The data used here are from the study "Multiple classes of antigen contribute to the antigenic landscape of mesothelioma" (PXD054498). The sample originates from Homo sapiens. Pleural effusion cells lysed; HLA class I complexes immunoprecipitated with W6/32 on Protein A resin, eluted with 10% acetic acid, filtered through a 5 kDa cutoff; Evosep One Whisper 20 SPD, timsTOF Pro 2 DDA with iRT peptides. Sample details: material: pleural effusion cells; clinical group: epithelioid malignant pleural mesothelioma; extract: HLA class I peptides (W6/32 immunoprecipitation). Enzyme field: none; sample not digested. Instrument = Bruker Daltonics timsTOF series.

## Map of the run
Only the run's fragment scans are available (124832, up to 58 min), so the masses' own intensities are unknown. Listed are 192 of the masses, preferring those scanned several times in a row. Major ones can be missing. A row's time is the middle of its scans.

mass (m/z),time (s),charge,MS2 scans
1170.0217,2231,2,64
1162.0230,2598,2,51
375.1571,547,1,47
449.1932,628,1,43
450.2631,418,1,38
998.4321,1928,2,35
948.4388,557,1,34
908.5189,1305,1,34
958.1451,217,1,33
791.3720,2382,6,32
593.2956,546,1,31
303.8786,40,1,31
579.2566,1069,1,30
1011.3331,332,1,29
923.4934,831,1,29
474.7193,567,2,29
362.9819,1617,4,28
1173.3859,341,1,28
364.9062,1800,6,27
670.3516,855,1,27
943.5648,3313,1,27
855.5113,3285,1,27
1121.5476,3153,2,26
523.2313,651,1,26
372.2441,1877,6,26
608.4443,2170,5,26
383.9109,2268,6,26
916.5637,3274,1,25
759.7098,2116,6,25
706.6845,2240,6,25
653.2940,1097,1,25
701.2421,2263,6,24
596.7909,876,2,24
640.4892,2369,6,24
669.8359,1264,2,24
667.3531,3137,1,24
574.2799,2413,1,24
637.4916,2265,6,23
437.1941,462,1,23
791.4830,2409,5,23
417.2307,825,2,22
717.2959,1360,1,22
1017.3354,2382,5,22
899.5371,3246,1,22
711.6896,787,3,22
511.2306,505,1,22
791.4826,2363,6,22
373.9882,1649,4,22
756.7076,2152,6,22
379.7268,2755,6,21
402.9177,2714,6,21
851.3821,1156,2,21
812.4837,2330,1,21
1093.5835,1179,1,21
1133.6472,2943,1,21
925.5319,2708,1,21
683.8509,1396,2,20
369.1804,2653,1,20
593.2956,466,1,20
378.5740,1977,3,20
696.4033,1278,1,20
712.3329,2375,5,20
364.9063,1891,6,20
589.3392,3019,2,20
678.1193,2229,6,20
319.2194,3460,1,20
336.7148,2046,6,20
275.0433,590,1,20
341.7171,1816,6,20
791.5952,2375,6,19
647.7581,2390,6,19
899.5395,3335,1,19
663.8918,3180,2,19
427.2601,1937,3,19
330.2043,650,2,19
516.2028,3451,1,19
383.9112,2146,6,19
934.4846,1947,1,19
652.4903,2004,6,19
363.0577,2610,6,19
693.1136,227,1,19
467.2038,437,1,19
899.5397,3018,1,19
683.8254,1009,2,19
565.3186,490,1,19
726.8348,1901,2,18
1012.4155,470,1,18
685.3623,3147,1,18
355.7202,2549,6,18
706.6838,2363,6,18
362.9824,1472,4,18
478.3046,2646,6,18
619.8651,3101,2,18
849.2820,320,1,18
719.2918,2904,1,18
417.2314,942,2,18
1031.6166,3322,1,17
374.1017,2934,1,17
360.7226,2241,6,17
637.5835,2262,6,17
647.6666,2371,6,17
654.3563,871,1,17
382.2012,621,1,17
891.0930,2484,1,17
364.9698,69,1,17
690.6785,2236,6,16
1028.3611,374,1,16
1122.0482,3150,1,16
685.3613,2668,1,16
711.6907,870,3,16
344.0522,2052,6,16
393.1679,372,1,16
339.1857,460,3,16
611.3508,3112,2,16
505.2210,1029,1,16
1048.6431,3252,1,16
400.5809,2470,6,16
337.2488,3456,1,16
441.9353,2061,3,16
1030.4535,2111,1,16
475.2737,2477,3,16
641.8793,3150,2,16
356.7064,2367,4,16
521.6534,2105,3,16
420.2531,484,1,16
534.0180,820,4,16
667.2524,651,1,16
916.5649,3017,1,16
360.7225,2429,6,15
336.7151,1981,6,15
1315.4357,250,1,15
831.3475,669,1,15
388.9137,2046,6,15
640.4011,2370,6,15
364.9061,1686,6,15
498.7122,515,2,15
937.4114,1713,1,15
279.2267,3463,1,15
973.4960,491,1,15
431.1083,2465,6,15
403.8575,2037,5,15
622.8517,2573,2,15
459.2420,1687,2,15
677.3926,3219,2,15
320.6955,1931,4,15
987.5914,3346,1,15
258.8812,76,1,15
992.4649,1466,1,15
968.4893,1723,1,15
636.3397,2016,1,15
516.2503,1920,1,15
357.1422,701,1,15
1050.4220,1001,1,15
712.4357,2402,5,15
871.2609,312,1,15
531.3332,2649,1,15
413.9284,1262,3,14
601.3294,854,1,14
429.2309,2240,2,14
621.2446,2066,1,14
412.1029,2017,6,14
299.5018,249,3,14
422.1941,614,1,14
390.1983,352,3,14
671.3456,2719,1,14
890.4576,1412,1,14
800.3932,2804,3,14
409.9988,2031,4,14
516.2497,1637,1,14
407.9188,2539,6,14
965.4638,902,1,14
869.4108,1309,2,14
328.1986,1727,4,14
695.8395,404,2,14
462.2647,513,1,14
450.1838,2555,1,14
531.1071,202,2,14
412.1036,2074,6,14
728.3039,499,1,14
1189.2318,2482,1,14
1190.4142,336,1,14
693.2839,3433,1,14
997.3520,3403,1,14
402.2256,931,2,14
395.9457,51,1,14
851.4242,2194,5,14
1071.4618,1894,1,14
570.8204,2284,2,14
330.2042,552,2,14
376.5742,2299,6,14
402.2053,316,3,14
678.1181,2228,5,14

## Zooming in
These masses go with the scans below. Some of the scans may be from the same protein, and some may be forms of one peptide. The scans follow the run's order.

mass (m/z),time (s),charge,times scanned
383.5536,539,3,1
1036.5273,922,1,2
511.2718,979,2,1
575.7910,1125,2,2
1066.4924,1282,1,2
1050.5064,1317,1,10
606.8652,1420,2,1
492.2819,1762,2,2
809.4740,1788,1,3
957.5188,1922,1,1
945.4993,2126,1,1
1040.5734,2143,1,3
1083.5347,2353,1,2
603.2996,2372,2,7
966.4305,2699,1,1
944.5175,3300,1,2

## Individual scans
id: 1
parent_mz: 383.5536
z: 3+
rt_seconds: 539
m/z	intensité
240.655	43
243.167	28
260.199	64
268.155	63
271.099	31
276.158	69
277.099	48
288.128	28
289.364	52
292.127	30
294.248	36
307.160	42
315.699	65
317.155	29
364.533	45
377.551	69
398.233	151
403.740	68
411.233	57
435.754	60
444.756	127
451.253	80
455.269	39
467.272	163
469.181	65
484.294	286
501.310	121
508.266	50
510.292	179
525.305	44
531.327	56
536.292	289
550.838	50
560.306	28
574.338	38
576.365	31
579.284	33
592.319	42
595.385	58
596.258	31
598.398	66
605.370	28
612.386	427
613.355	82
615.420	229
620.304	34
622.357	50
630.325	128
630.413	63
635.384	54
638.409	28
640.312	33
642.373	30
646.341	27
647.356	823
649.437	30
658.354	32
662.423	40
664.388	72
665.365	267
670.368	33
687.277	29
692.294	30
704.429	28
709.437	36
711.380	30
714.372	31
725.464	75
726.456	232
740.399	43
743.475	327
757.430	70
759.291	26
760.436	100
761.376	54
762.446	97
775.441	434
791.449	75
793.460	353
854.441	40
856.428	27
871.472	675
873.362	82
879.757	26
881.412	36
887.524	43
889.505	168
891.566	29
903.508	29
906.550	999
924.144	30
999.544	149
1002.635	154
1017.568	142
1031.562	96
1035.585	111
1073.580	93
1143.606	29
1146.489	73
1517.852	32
Matched peaks:
| m/z | ion |
|---|---|
| 292.13 | int(YQ) |
| 377.55 | precursor-H2O(3+) |
| 435.75 | b7-H2O(2+) |
| 444.76 | b7(2+) |
| 467.27 | b4-NH3 |
| 484.29 | b4 |
| 501.31 | y8-H2O(2+) |
| 510.29 | y8(2+) |
| 630.33 | b5-NH3 |
| 647.36 | b5 |
| 665.37 | y5 |
| 757.43 | b6-H2O |
| 775.44 | b6 |
| 793.46 | y6 |
| 871.47 | b7-NH3 |
| 889.51 | y7-NH3 |
| 906.55 | y7 |
| 999.54 | b8-H2O |
| 1017.57 | b8 |
Assignment: ELLKYQLEL
Conf.: 0.99

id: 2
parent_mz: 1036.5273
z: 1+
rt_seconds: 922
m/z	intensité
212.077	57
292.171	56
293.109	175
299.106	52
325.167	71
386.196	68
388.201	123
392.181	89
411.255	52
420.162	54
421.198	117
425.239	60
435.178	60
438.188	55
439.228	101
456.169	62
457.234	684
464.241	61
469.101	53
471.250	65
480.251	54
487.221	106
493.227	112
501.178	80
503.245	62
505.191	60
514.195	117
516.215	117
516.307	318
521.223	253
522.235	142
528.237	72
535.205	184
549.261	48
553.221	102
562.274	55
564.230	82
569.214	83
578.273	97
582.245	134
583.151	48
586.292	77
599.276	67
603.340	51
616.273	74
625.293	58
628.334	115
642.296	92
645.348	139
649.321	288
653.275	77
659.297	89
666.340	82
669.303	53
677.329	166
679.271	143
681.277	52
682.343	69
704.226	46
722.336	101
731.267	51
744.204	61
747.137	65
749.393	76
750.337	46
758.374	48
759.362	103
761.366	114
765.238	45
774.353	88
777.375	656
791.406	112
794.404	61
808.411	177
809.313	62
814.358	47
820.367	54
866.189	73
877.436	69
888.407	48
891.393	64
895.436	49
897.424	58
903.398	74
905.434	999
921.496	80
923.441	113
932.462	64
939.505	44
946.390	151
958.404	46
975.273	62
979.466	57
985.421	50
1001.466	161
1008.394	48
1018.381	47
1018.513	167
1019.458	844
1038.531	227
Matched peaks:
| m/z | ion |
|---|---|
| 386.20 | int(EKQ) |
| 392.18 | b3 |
| 493.23 | a4 |
| 516.31 | y4 |
| 521.22 | b4 |
| 522.24 | b4 isotope |
| 549.26 | int(YEKQ) |
| 628.33 | y5-NH3 |
| 645.35 | y5 |
| 649.32 | b5 |
| 759.36 | b6-H2O |
| 777.38 | b6 |
| 791.41 | y6-NH3 |
| 808.41 | y6 |
| 877.44 | a7 |
| 888.41 | b7-NH3 |
| 905.43 | b7 |
| 921.50 | y7 |
| 1018.51 | precursor-H2O |
Assignment: DIYEKQQL
Conf.: 0.99

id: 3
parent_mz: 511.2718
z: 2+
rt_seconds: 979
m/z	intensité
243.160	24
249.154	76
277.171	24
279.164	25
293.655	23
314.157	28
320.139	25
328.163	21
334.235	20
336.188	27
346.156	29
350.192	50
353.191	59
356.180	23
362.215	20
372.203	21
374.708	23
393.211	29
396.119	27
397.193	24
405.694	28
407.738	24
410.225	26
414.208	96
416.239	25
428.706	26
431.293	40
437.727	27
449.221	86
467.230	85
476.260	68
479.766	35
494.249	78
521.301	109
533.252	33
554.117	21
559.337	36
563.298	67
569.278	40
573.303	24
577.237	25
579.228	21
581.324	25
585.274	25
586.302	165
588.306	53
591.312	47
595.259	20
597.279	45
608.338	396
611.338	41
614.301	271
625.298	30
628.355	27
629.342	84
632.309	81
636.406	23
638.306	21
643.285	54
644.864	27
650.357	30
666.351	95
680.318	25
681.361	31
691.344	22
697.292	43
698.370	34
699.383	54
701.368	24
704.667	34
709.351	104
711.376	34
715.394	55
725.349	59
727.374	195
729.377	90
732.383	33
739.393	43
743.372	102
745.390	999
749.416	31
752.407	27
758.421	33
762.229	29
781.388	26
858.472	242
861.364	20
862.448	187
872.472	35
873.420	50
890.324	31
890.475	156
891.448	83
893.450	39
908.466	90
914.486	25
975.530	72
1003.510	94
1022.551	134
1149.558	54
Matched peaks:
| m/z | ion |
|---|---|
| 249.15 | a2 |
| 279.16 | y2 |
| 353.19 | int(HSK) |
| 372.20 | b6(2+) |
| 393.21 | y3 |
| 414.21 | b3 |
| 467.23 | int(HSKN) |
| 521.30 | y4 |
| 591.31 | y5-NH3 |
| 608.34 | y5 |
| 611.34 | b5-H2O |
| 629.34 | b5 |
| 725.35 | b6-H2O |
| 727.37 | y6-H2O |
| 743.37 | b6 |
| 745.39 | y6 |
| 858.47 | y7 |
| 862.45 | a7 |
| 873.42 | b7-NH3 |
| 890.48 | b7 |
Assignment: YIHSKNFI
Conf.: 0.99

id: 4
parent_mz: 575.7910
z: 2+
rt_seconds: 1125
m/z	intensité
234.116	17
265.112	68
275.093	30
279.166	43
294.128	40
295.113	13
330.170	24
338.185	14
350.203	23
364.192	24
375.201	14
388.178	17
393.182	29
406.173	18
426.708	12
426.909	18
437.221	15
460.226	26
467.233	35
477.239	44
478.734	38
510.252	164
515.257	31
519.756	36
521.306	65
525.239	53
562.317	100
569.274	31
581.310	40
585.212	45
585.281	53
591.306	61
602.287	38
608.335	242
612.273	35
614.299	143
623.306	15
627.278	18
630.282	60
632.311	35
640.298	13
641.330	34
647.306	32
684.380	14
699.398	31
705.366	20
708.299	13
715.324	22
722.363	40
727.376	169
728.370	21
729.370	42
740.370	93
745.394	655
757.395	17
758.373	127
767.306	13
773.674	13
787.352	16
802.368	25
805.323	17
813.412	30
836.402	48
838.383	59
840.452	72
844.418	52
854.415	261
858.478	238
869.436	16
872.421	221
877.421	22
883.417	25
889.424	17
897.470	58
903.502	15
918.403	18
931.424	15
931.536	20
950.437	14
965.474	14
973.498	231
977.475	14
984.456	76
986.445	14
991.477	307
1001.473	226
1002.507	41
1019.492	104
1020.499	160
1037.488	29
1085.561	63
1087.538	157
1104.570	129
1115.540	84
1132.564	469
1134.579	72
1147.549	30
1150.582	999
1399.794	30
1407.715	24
Against scan 3, the neutral mass is about 129.04 Da heavier. Recurring here: that scan's y2, y4, y5, y6 and y7. Moved by the same mass: that scan's b5 to 758.37 (b6 here), b6 to 872.42 (b7 here), b7 to 1019.49 (b8 here).
Matched peaks:
| m/z | ion |
|---|---|
| 265.11 | a2 |
| 279.17 | y2 |
| 330.17 | int(SKN) |
| 338.19 | int(IHS) |
| 364.19 | y6-H2O(2+) |
| 375.20 | y3-H2O |
| 388.18 | b3-H2O |
| 467.23 | int(HSKN) |
| 477.24 | int(SKNF) |
| 510.25 | b8(2+) |
| 521.31 | y4 |
| 525.24 | b4-H2O |
| 591.31 | y5-NH3 |
| 602.29 | a5 |
| 608.34 | y5 |
| 612.27 | b5-H2O |
| 630.28 | b5 |
| 727.38 | y6-H2O |
| 728.37 | y6-NH3 |
| 740.37 | b6-H2O |
| 745.39 | y6 |
| 758.37 | b6 |
| 840.45 | y7-H2O |
| 844.42 | a7 |
| 854.42 | b7-H2O |
| 858.48 | y7 |
| 872.42 | b7 |
| 1001.47 | b8-H2O |
| 1019.49 | b8 |
| 1150.58 | precursor |
Assignment: EYIHSKNFI
Conf.: 0.99

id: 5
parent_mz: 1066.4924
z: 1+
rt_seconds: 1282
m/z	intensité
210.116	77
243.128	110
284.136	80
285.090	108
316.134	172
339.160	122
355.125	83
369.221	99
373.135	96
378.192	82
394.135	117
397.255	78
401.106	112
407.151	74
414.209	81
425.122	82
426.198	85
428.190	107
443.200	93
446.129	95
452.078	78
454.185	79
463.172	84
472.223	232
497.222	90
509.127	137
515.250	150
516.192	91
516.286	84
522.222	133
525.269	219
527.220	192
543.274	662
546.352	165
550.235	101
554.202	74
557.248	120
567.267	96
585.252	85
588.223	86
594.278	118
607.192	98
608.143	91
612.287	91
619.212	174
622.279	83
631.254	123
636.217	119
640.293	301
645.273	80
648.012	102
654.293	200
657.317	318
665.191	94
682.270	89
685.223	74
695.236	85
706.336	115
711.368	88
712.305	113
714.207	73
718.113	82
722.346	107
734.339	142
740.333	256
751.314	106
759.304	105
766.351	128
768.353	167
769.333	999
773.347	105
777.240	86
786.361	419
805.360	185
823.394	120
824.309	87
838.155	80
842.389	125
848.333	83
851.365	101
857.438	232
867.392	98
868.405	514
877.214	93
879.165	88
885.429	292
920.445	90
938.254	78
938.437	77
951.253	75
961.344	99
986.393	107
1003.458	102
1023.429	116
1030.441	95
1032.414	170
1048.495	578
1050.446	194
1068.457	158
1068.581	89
Matched peaks:
| m/z | ion |
|---|---|
| 355.13 | int(ENE-H2O) |
| 373.14 | int(ENE) |
| 525.27 | b5-H2O |
| 543.27 | b5 |
| 640.29 | b6-NH3 |
| 657.32 | b6 |
| 766.35 | y6 |
| 768.35 | b7-H2O |
| 769.33 | b7-NH3 |
| 786.36 | b7 |
| 857.44 | a8 |
| 868.41 | b8-NH3 |
| 885.43 | b8 |
| 920.45 | y8-H2O |
| 938.44 | y8 |
| 1048.50 | precursor-H2O |
Assignment: QTALENEVY
Conf.: 0.99

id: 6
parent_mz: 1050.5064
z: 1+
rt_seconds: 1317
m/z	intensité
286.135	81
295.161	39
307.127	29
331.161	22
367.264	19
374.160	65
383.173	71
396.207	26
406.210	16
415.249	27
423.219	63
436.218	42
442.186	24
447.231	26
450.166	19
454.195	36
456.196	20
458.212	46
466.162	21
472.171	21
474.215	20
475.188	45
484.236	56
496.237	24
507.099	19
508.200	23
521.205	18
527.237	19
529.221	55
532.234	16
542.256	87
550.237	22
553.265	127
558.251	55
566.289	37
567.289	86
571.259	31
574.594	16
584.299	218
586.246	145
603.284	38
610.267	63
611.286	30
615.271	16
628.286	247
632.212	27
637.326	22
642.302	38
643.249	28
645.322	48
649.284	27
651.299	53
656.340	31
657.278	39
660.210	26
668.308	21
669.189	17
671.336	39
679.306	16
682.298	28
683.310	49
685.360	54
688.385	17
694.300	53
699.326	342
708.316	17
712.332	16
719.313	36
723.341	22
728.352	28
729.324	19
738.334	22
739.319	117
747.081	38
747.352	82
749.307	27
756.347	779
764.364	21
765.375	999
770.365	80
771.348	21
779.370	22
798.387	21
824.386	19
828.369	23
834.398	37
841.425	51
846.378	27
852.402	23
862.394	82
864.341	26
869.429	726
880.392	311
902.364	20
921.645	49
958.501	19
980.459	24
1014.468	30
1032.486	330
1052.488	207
Matched peaks:
| m/z | ion |
|---|---|
| 286.14 | b3 |
| 295.16 | y2 |
| 374.16 | int(TSGQ) |
| 423.22 | y3 |
| 484.24 | b5 |
| 550.24 | y5-NH3 |
| 553.27 | b6-H2O |
| 571.26 | b6 |
| 584.30 | int(PTSGQL) |
| 610.27 | b7-H2O |
| 628.29 | b7 |
| 651.30 | y6-NH3 |
| 668.31 | y6 |
| 728.35 | a8 |
| 738.33 | b8-H2O |
| 739.32 | b8-NH3 |
| 747.35 | y7-H2O |
| 756.35 | b8 |
| 765.38 | y7 |
| 841.43 | a9 |
| 852.40 | b9-NH3 |
| 862.39 | y8-H2O |
| 869.43 | b9 |
| 880.39 | y8 |
| 1032.49 | precursor-H2O |
Assignment: AVDPTSGQLY
Conf.: 0.99

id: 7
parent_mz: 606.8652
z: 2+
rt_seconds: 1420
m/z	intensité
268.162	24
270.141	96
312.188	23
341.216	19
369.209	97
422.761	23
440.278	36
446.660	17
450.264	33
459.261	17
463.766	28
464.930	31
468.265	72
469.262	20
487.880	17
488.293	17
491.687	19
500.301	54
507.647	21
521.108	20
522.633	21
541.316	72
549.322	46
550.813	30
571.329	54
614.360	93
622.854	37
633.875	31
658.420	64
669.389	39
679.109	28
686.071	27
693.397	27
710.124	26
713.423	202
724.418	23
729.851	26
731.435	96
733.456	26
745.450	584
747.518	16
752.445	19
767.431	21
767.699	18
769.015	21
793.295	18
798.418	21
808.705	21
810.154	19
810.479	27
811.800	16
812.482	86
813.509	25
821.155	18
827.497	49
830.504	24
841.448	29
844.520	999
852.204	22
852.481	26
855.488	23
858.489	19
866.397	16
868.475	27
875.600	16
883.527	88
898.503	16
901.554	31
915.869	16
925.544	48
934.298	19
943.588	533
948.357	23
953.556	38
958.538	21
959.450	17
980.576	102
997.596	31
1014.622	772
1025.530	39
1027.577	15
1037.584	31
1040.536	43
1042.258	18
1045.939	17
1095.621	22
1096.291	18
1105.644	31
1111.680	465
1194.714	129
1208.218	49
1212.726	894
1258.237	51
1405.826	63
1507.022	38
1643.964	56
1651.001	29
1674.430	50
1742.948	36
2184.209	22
Matched peaks:
| m/z | ion |
|---|---|
| 268.16 | int(PAV) |
| 270.14 | b3 |
| 341.22 | a4 |
| 369.21 | b4 |
| 422.76 | y7(2+) |
| 450.26 | b5-H2O |
| 541.32 | b10(2+) |
| 658.42 | y5 |
| 745.45 | y6 |
| 827.50 | y7-NH3 |
| 844.52 | y7 |
| 943.59 | y8 |
| 997.60 | y9-NH3 |
| 1014.62 | y9 |
| 1111.68 | y10 |
| 1212.73 | precursor |
Assignment: TPAVVSERLKI
Conf.: 0.99

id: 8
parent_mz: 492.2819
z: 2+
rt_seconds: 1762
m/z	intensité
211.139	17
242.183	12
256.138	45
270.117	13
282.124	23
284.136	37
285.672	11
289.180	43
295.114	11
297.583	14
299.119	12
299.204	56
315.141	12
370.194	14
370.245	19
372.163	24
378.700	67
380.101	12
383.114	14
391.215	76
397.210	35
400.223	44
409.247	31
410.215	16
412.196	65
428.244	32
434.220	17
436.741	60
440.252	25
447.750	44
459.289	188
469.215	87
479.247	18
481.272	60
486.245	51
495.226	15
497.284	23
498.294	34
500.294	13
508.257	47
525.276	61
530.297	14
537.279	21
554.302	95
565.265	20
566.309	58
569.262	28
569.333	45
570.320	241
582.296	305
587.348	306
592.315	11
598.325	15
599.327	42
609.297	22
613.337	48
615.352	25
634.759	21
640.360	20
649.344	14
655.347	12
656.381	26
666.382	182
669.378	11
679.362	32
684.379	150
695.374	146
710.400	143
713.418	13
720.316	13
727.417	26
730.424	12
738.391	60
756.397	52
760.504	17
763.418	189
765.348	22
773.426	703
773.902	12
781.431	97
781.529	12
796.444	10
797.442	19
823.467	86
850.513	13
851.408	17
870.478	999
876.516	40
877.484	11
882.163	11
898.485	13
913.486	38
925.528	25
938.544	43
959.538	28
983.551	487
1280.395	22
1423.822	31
Matched peaks:
| m/z | ion |
|---|---|
| 211.14 | b2 |
| 242.18 | int(LK) |
| 256.14 | int(PW-CO) |
| 284.14 | int(PW) |
| 285.67 | y6-NH3(2+) |
| 289.18 | y3 |
| 299.20 | int(GLK) |
| 315.14 | int(WQ) |
| 370.25 | int(GLKA) |
| 372.16 | int(WQG) |
| 378.70 | y7-NH3(2+) |
| 397.21 | b3 |
| 412.20 | int(PWQ) |
| 447.75 | b8(2+) |
| 459.29 | y5 |
| 469.22 | int(PWQG) |
| 497.28 | a4 |
| 508.26 | b4-NH3 |
| 525.28 | b4 |
| 554.30 | a5 |
| 565.27 | b5-NH3 |
| 570.32 | y6-NH3 |
| 582.30 | b5 |
| 587.35 | y6 |
| 695.37 | b6 |
| 756.40 | y7-NH3 |
| 773.43 | y7 |
| 823.47 | b7 |
| 870.48 | y8 |
| 876.52 | b8-H2O |
| 877.48 | b8-NH3 |
| 983.55 | precursor |
Assignment: LPWQGLKAA
Conf.: 0.99

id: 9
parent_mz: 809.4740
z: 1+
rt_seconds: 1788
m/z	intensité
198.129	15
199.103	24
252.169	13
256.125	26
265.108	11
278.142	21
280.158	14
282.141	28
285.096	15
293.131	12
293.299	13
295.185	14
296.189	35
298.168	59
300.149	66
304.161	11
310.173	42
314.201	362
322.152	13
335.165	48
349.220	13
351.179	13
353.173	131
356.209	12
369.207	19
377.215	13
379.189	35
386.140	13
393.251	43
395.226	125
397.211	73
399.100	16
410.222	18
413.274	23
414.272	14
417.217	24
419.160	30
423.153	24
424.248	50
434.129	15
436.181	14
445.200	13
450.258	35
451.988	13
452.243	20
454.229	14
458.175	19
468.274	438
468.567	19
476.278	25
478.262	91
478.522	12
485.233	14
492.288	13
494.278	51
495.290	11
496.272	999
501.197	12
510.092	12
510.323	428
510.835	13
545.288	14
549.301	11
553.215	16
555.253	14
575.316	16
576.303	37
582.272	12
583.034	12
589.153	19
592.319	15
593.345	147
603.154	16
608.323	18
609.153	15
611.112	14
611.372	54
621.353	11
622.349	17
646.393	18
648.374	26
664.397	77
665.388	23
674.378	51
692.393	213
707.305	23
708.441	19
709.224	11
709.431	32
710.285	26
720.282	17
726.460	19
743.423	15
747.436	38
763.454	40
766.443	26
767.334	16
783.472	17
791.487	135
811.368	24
Matched peaks:
| m/z | ion |
|---|---|
| 199.10 | b2 |
| 300.15 | b3 |
| 314.20 | y3 |
| 369.21 | a4 |
| 379.19 | b4-H2O |
| 393.25 | int(PVPV) |
| 395.23 | int(PTPV) |
| 397.21 | b4 |
| 413.27 | y4 |
| 414.27 | y4 isotope |
| 468.27 | a5 |
| 478.26 | b5-H2O |
| 496.27 | b5 |
| 510.32 | y5 |
| 575.32 | b6-H2O |
| 593.35 | b6 |
| 611.37 | y6 |
| 664.40 | a7 |
| 674.38 | b7-H2O |
| 692.39 | b7 |
| 708.44 | y7 |
| 791.49 | precursor-H2O |
Assignment: TPTPVPVV
Conf.: 0.95

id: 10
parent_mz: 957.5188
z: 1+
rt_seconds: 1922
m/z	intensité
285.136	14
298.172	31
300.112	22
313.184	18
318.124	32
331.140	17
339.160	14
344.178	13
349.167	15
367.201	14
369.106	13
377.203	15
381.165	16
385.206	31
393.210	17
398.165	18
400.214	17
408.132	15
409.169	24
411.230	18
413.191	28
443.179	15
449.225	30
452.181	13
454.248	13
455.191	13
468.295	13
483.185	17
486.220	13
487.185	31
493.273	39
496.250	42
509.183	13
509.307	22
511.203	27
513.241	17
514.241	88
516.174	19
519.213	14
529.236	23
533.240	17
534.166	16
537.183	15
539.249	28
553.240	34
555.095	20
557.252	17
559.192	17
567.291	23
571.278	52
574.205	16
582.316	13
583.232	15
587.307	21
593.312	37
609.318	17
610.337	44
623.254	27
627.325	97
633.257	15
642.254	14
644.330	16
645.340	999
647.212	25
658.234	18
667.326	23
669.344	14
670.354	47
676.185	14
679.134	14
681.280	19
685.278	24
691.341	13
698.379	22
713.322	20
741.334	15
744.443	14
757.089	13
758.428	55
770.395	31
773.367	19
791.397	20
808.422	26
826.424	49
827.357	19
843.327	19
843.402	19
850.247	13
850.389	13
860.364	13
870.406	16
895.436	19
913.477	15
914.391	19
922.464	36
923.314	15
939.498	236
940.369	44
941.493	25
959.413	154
Matched peaks:
| m/z | ion |
|---|---|
| 298.17 | int(PVT) |
| 300.11 | int(TSE-H2O) |
| 313.18 | b3 |
| 318.12 | int(TSE) |
| 385.21 | int(PVTS) |
| 393.21 | b4-NH3 |
| 449.23 | y4 |
| 509.31 | b5 |
| 514.24 | int(PVTSE) |
| 593.31 | b6-NH3 |
| 610.34 | b6 |
| 627.33 | y6-H2O |
| 645.34 | y6 |
| 758.43 | y7 |
| 808.42 | b8-H2O |
| 826.42 | b8 |
| 939.50 | precursor-H2O |
Assignment: QAIPVTSEL
Conf.: 0.95

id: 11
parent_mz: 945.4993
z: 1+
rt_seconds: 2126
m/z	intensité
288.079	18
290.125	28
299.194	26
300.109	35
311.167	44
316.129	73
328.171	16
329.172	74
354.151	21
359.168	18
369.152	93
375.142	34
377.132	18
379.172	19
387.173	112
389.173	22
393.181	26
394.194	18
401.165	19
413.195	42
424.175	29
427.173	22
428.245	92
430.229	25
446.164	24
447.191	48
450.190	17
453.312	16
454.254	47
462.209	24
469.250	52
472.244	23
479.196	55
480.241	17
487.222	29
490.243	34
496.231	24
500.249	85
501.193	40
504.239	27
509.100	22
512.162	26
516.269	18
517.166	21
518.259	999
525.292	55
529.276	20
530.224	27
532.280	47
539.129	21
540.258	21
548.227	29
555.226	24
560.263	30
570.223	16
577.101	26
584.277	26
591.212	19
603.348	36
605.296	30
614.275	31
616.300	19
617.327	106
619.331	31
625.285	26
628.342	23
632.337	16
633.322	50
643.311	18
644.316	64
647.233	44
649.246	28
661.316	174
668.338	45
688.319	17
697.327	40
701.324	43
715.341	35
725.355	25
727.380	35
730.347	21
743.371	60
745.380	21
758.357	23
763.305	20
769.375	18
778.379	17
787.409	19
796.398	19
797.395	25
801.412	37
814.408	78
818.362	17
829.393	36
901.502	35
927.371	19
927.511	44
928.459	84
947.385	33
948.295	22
Matched peaks:
| m/z | ion |
|---|---|
| 316.13 | int(PMS) |
| 328.17 | int(VPM) |
| 329.17 | b3 |
| 428.25 | b4 |
| 500.25 | y5-H2O |
| 518.26 | y5 |
| 525.29 | b5 |
| 617.33 | y6 |
| 725.36 | b7-H2O |
| 727.38 | y7-H2O |
| 743.37 | b7 |
| 745.38 | y7 |
| 796.40 | b8-H2O |
| 797.40 | b8-NH3 |
| 814.41 | b8 |
| 927.51 | precursor-H2O |
| 928.46 | precursor-NH3 |
Assignment: LSQVPMSAL
Conf.: 0.99

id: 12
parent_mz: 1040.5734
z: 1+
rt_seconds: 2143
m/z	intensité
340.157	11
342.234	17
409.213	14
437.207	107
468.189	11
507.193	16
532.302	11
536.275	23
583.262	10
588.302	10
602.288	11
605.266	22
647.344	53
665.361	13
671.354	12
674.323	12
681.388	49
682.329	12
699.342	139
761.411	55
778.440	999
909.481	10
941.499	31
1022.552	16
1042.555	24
Matched peaks:
| m/z | ion |
|---|---|
| 340.16 | int(PGGQ) |
| 342.23 | y3 |
| 437.21 | int(PPGGQ) |
| 671.35 | a7 |
| 681.39 | y7 |
| 699.34 | b7 |
| 761.41 | y8-NH3 |
| 778.44 | y8 |
| 909.48 | b9 |
| 941.50 | y9 |
| 1022.55 | precursor-H2O |
Assignment: VYPPGGQPLL
Conf.: 0.99

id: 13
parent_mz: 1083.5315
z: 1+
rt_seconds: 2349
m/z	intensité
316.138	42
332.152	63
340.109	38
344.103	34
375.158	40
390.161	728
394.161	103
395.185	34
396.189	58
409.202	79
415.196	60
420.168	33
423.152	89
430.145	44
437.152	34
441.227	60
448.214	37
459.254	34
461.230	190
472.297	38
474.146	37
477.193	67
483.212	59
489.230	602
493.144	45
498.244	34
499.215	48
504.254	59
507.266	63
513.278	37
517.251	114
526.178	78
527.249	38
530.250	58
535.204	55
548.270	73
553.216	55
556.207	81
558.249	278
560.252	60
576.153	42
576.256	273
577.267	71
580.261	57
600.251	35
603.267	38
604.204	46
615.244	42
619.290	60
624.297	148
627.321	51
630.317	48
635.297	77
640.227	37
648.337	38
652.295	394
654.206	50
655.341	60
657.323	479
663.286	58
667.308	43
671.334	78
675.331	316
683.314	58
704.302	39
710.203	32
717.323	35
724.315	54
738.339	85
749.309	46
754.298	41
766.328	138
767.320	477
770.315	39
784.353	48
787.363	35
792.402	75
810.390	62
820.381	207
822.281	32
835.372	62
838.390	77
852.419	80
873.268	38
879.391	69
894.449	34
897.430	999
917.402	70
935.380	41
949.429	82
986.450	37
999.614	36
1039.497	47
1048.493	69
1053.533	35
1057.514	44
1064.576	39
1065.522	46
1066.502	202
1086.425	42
Matched peaks:
| m/z | ion |
|---|---|
| 390.16 | int(PEY) |
| 395.19 | b4-H2O |
| 409.20 | y3 |
| 489.23 | int(VPEY) |
| 548.27 | a5 |
| 558.25 | b5-H2O |
| 576.26 | b5 |
| 577.27 | b5 isotope |
| 652.30 | int(PEYVY) |
| 657.32 | b6-H2O |
| 671.33 | y5 |
| 675.33 | b6 |
| 766.33 | int(PEYVYN) |
| 810.39 | a7 |
| 820.38 | b7-H2O |
| 838.39 | b7 |
| 897.43 | y7 |
| 1065.52 | precursor-H2O |
| 1066.50 | precursor-NH3 |
Assignment: SVPEYVYNL
Conf.: 0.99

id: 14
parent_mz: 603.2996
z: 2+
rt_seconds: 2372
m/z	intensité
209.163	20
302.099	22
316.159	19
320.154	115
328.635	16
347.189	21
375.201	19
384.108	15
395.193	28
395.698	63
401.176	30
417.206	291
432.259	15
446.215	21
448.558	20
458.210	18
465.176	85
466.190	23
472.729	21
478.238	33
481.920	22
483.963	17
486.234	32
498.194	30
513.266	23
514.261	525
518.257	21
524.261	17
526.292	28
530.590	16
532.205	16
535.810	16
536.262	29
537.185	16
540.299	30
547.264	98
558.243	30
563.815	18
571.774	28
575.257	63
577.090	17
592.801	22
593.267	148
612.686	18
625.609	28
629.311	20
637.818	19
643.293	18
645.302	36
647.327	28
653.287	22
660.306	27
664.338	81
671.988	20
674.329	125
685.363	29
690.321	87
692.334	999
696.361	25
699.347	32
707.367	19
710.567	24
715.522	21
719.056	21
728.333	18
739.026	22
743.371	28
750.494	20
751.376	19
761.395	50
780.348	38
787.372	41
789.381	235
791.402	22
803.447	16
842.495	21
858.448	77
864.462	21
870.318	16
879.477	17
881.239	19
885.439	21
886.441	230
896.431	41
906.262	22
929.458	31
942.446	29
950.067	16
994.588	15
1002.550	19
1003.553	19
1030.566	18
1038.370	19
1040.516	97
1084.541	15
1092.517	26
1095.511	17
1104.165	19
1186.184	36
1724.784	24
Matched peaks:
| m/z | ion |
|---|---|
| 320.15 | y3 |
| 395.19 | b6(2+) |
| 401.18 | int(WDV) |
| 417.21 | y4 |
| 465.18 | int(YWD) |
| 478.24 | b3 |
| 514.26 | y5 |
| 575.26 | b4-H2O |
| 593.27 | b4 |
| 664.34 | a5 |
| 674.33 | b5-H2O |
| 692.33 | b5 |
| 728.33 | y7 |
| 761.40 | a6 |
| 789.38 | b6 |
| 858.45 | a7 |
| 886.44 | b7 |
| 896.43 | y8-H2O |
| 1040.52 | b9 |
Assignment: KYWDVPPPGF
Conf.: 0.99

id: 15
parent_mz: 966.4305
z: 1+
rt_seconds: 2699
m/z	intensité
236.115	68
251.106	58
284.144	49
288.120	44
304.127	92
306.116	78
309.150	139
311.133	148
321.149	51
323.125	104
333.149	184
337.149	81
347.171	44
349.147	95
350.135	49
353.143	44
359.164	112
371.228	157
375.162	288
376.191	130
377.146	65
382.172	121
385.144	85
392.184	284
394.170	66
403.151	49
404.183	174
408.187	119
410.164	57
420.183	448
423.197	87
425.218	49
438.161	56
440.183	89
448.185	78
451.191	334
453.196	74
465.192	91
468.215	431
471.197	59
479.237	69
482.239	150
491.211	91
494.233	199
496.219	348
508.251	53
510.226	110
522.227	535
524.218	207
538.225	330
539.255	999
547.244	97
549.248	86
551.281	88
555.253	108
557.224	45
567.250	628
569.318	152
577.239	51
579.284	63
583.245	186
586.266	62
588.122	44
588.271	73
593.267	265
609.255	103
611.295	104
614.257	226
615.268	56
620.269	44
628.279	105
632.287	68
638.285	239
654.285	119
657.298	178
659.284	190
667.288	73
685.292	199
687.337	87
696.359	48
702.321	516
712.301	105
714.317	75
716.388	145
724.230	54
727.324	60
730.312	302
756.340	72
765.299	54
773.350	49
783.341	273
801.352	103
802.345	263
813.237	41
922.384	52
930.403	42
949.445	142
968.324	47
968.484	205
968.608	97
Matched peaks:
| m/z | ion |
|---|---|
| 321.15 | a4 |
| 349.15 | b4 |
| 382.17 | y3-H2O |
| 392.18 | a5 |
| 420.18 | b5 |
| 539.26 | a6 |
| 547.24 | y4 |
| 567.25 | b6 |
| 702.32 | a7 |
| 712.30 | b7-H2O |
| 730.31 | b7 |
| 773.35 | a8 |
| 783.34 | b8-H2O |
| 801.35 | b8 |
Assignment: AYGGAFYAF
Conf.: 0.99

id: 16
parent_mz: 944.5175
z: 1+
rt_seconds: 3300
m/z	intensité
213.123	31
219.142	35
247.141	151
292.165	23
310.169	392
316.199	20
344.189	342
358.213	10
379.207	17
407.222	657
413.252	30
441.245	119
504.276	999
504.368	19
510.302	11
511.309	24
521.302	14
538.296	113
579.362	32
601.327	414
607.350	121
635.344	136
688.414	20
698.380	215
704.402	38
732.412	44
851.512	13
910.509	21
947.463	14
Matched peaks:
| m/z | ion |
|---|---|
| 213.12 | y2 |
| 219.14 | a2 |
| 247.14 | b2 |
| 292.17 | y3-H2O |
| 310.17 | y3 |
| 316.20 | a3 |
| 344.19 | b3 |
| 407.22 | y4 |
| 413.25 | a4 |
| 441.25 | b4 |
| 504.28 | y5 |
| 510.30 | a5 |
| 538.30 | b5 |
| 601.33 | y6 |
| 607.35 | a6 |
| 635.34 | b6 |
| 698.38 | y7 |
| 704.40 | a7 |
| 732.41 | b7 |
Assignment: FVPPPPPPP
Conf.: 0.99

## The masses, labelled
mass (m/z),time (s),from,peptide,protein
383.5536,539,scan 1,ELLKYQLEL,OFD1
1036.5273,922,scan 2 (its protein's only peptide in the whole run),DIYEKQQL,ANKMY2 (rests on one peptide)
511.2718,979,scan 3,YIHSKNFI,CSNK1D (or a close relative)
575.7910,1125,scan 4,EYIHSKNFI,CSNK1D (or a close relative)
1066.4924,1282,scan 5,QTALENEVY,OFD1
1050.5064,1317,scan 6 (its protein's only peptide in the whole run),AVDPTSGQLY,NUP210 (rests on one peptide)
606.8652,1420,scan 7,TPAVVSERLKI,RPS25
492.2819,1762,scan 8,LPWQGLKAA,CSNK1D (or a close relative)
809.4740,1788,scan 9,TPTPVPVV,U2AF2
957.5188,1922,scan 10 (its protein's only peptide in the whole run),QAIPVTSEL,ATP8B2 (rests on one peptide)
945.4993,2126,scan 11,LSQVPMSAL,NUFIP2
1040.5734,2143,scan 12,VYPPGGQPLL,NUFIP2
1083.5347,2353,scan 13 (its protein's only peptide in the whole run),SVPEYVYNL,PKP2 (rests on one peptide)
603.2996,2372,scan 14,KYWDVPPPGF,U2AF2
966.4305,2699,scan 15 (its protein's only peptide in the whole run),AYGGAFYAF,L3HYPDH (rests on one peptide)
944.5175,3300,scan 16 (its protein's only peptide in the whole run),FVPPPPPPP,SMR3B (rests on one peptide)

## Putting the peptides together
- Scans 1 and 5: 2 peptides of Centriole and centriolar satellite protein OFD1 (OFD1, O75665). These scans cover residues 349-357 and 550-558 of its 1012 residues.
- Scans 3, 4 and 8: 3 peptides of Casein kinase I isoform delta (CSNK1D, P48730). These scans cover residues 117-125 and 211-219 of its 415 residues. Each could also come from a close relative.
- Scans 9 and 14: 2 peptides of Splicing factor U2AF 65 kDa subunit (U2AF2, P26368). These scans cover residues 90-99 and 133-140 of its 475 residues.
- Scans 11 and 12: 2 peptides of FMR1-interacting protein NUFIP2 (NUFIP2, Q7Z417). These scans cover residues 398-406 and 427-436 of its 695 residues.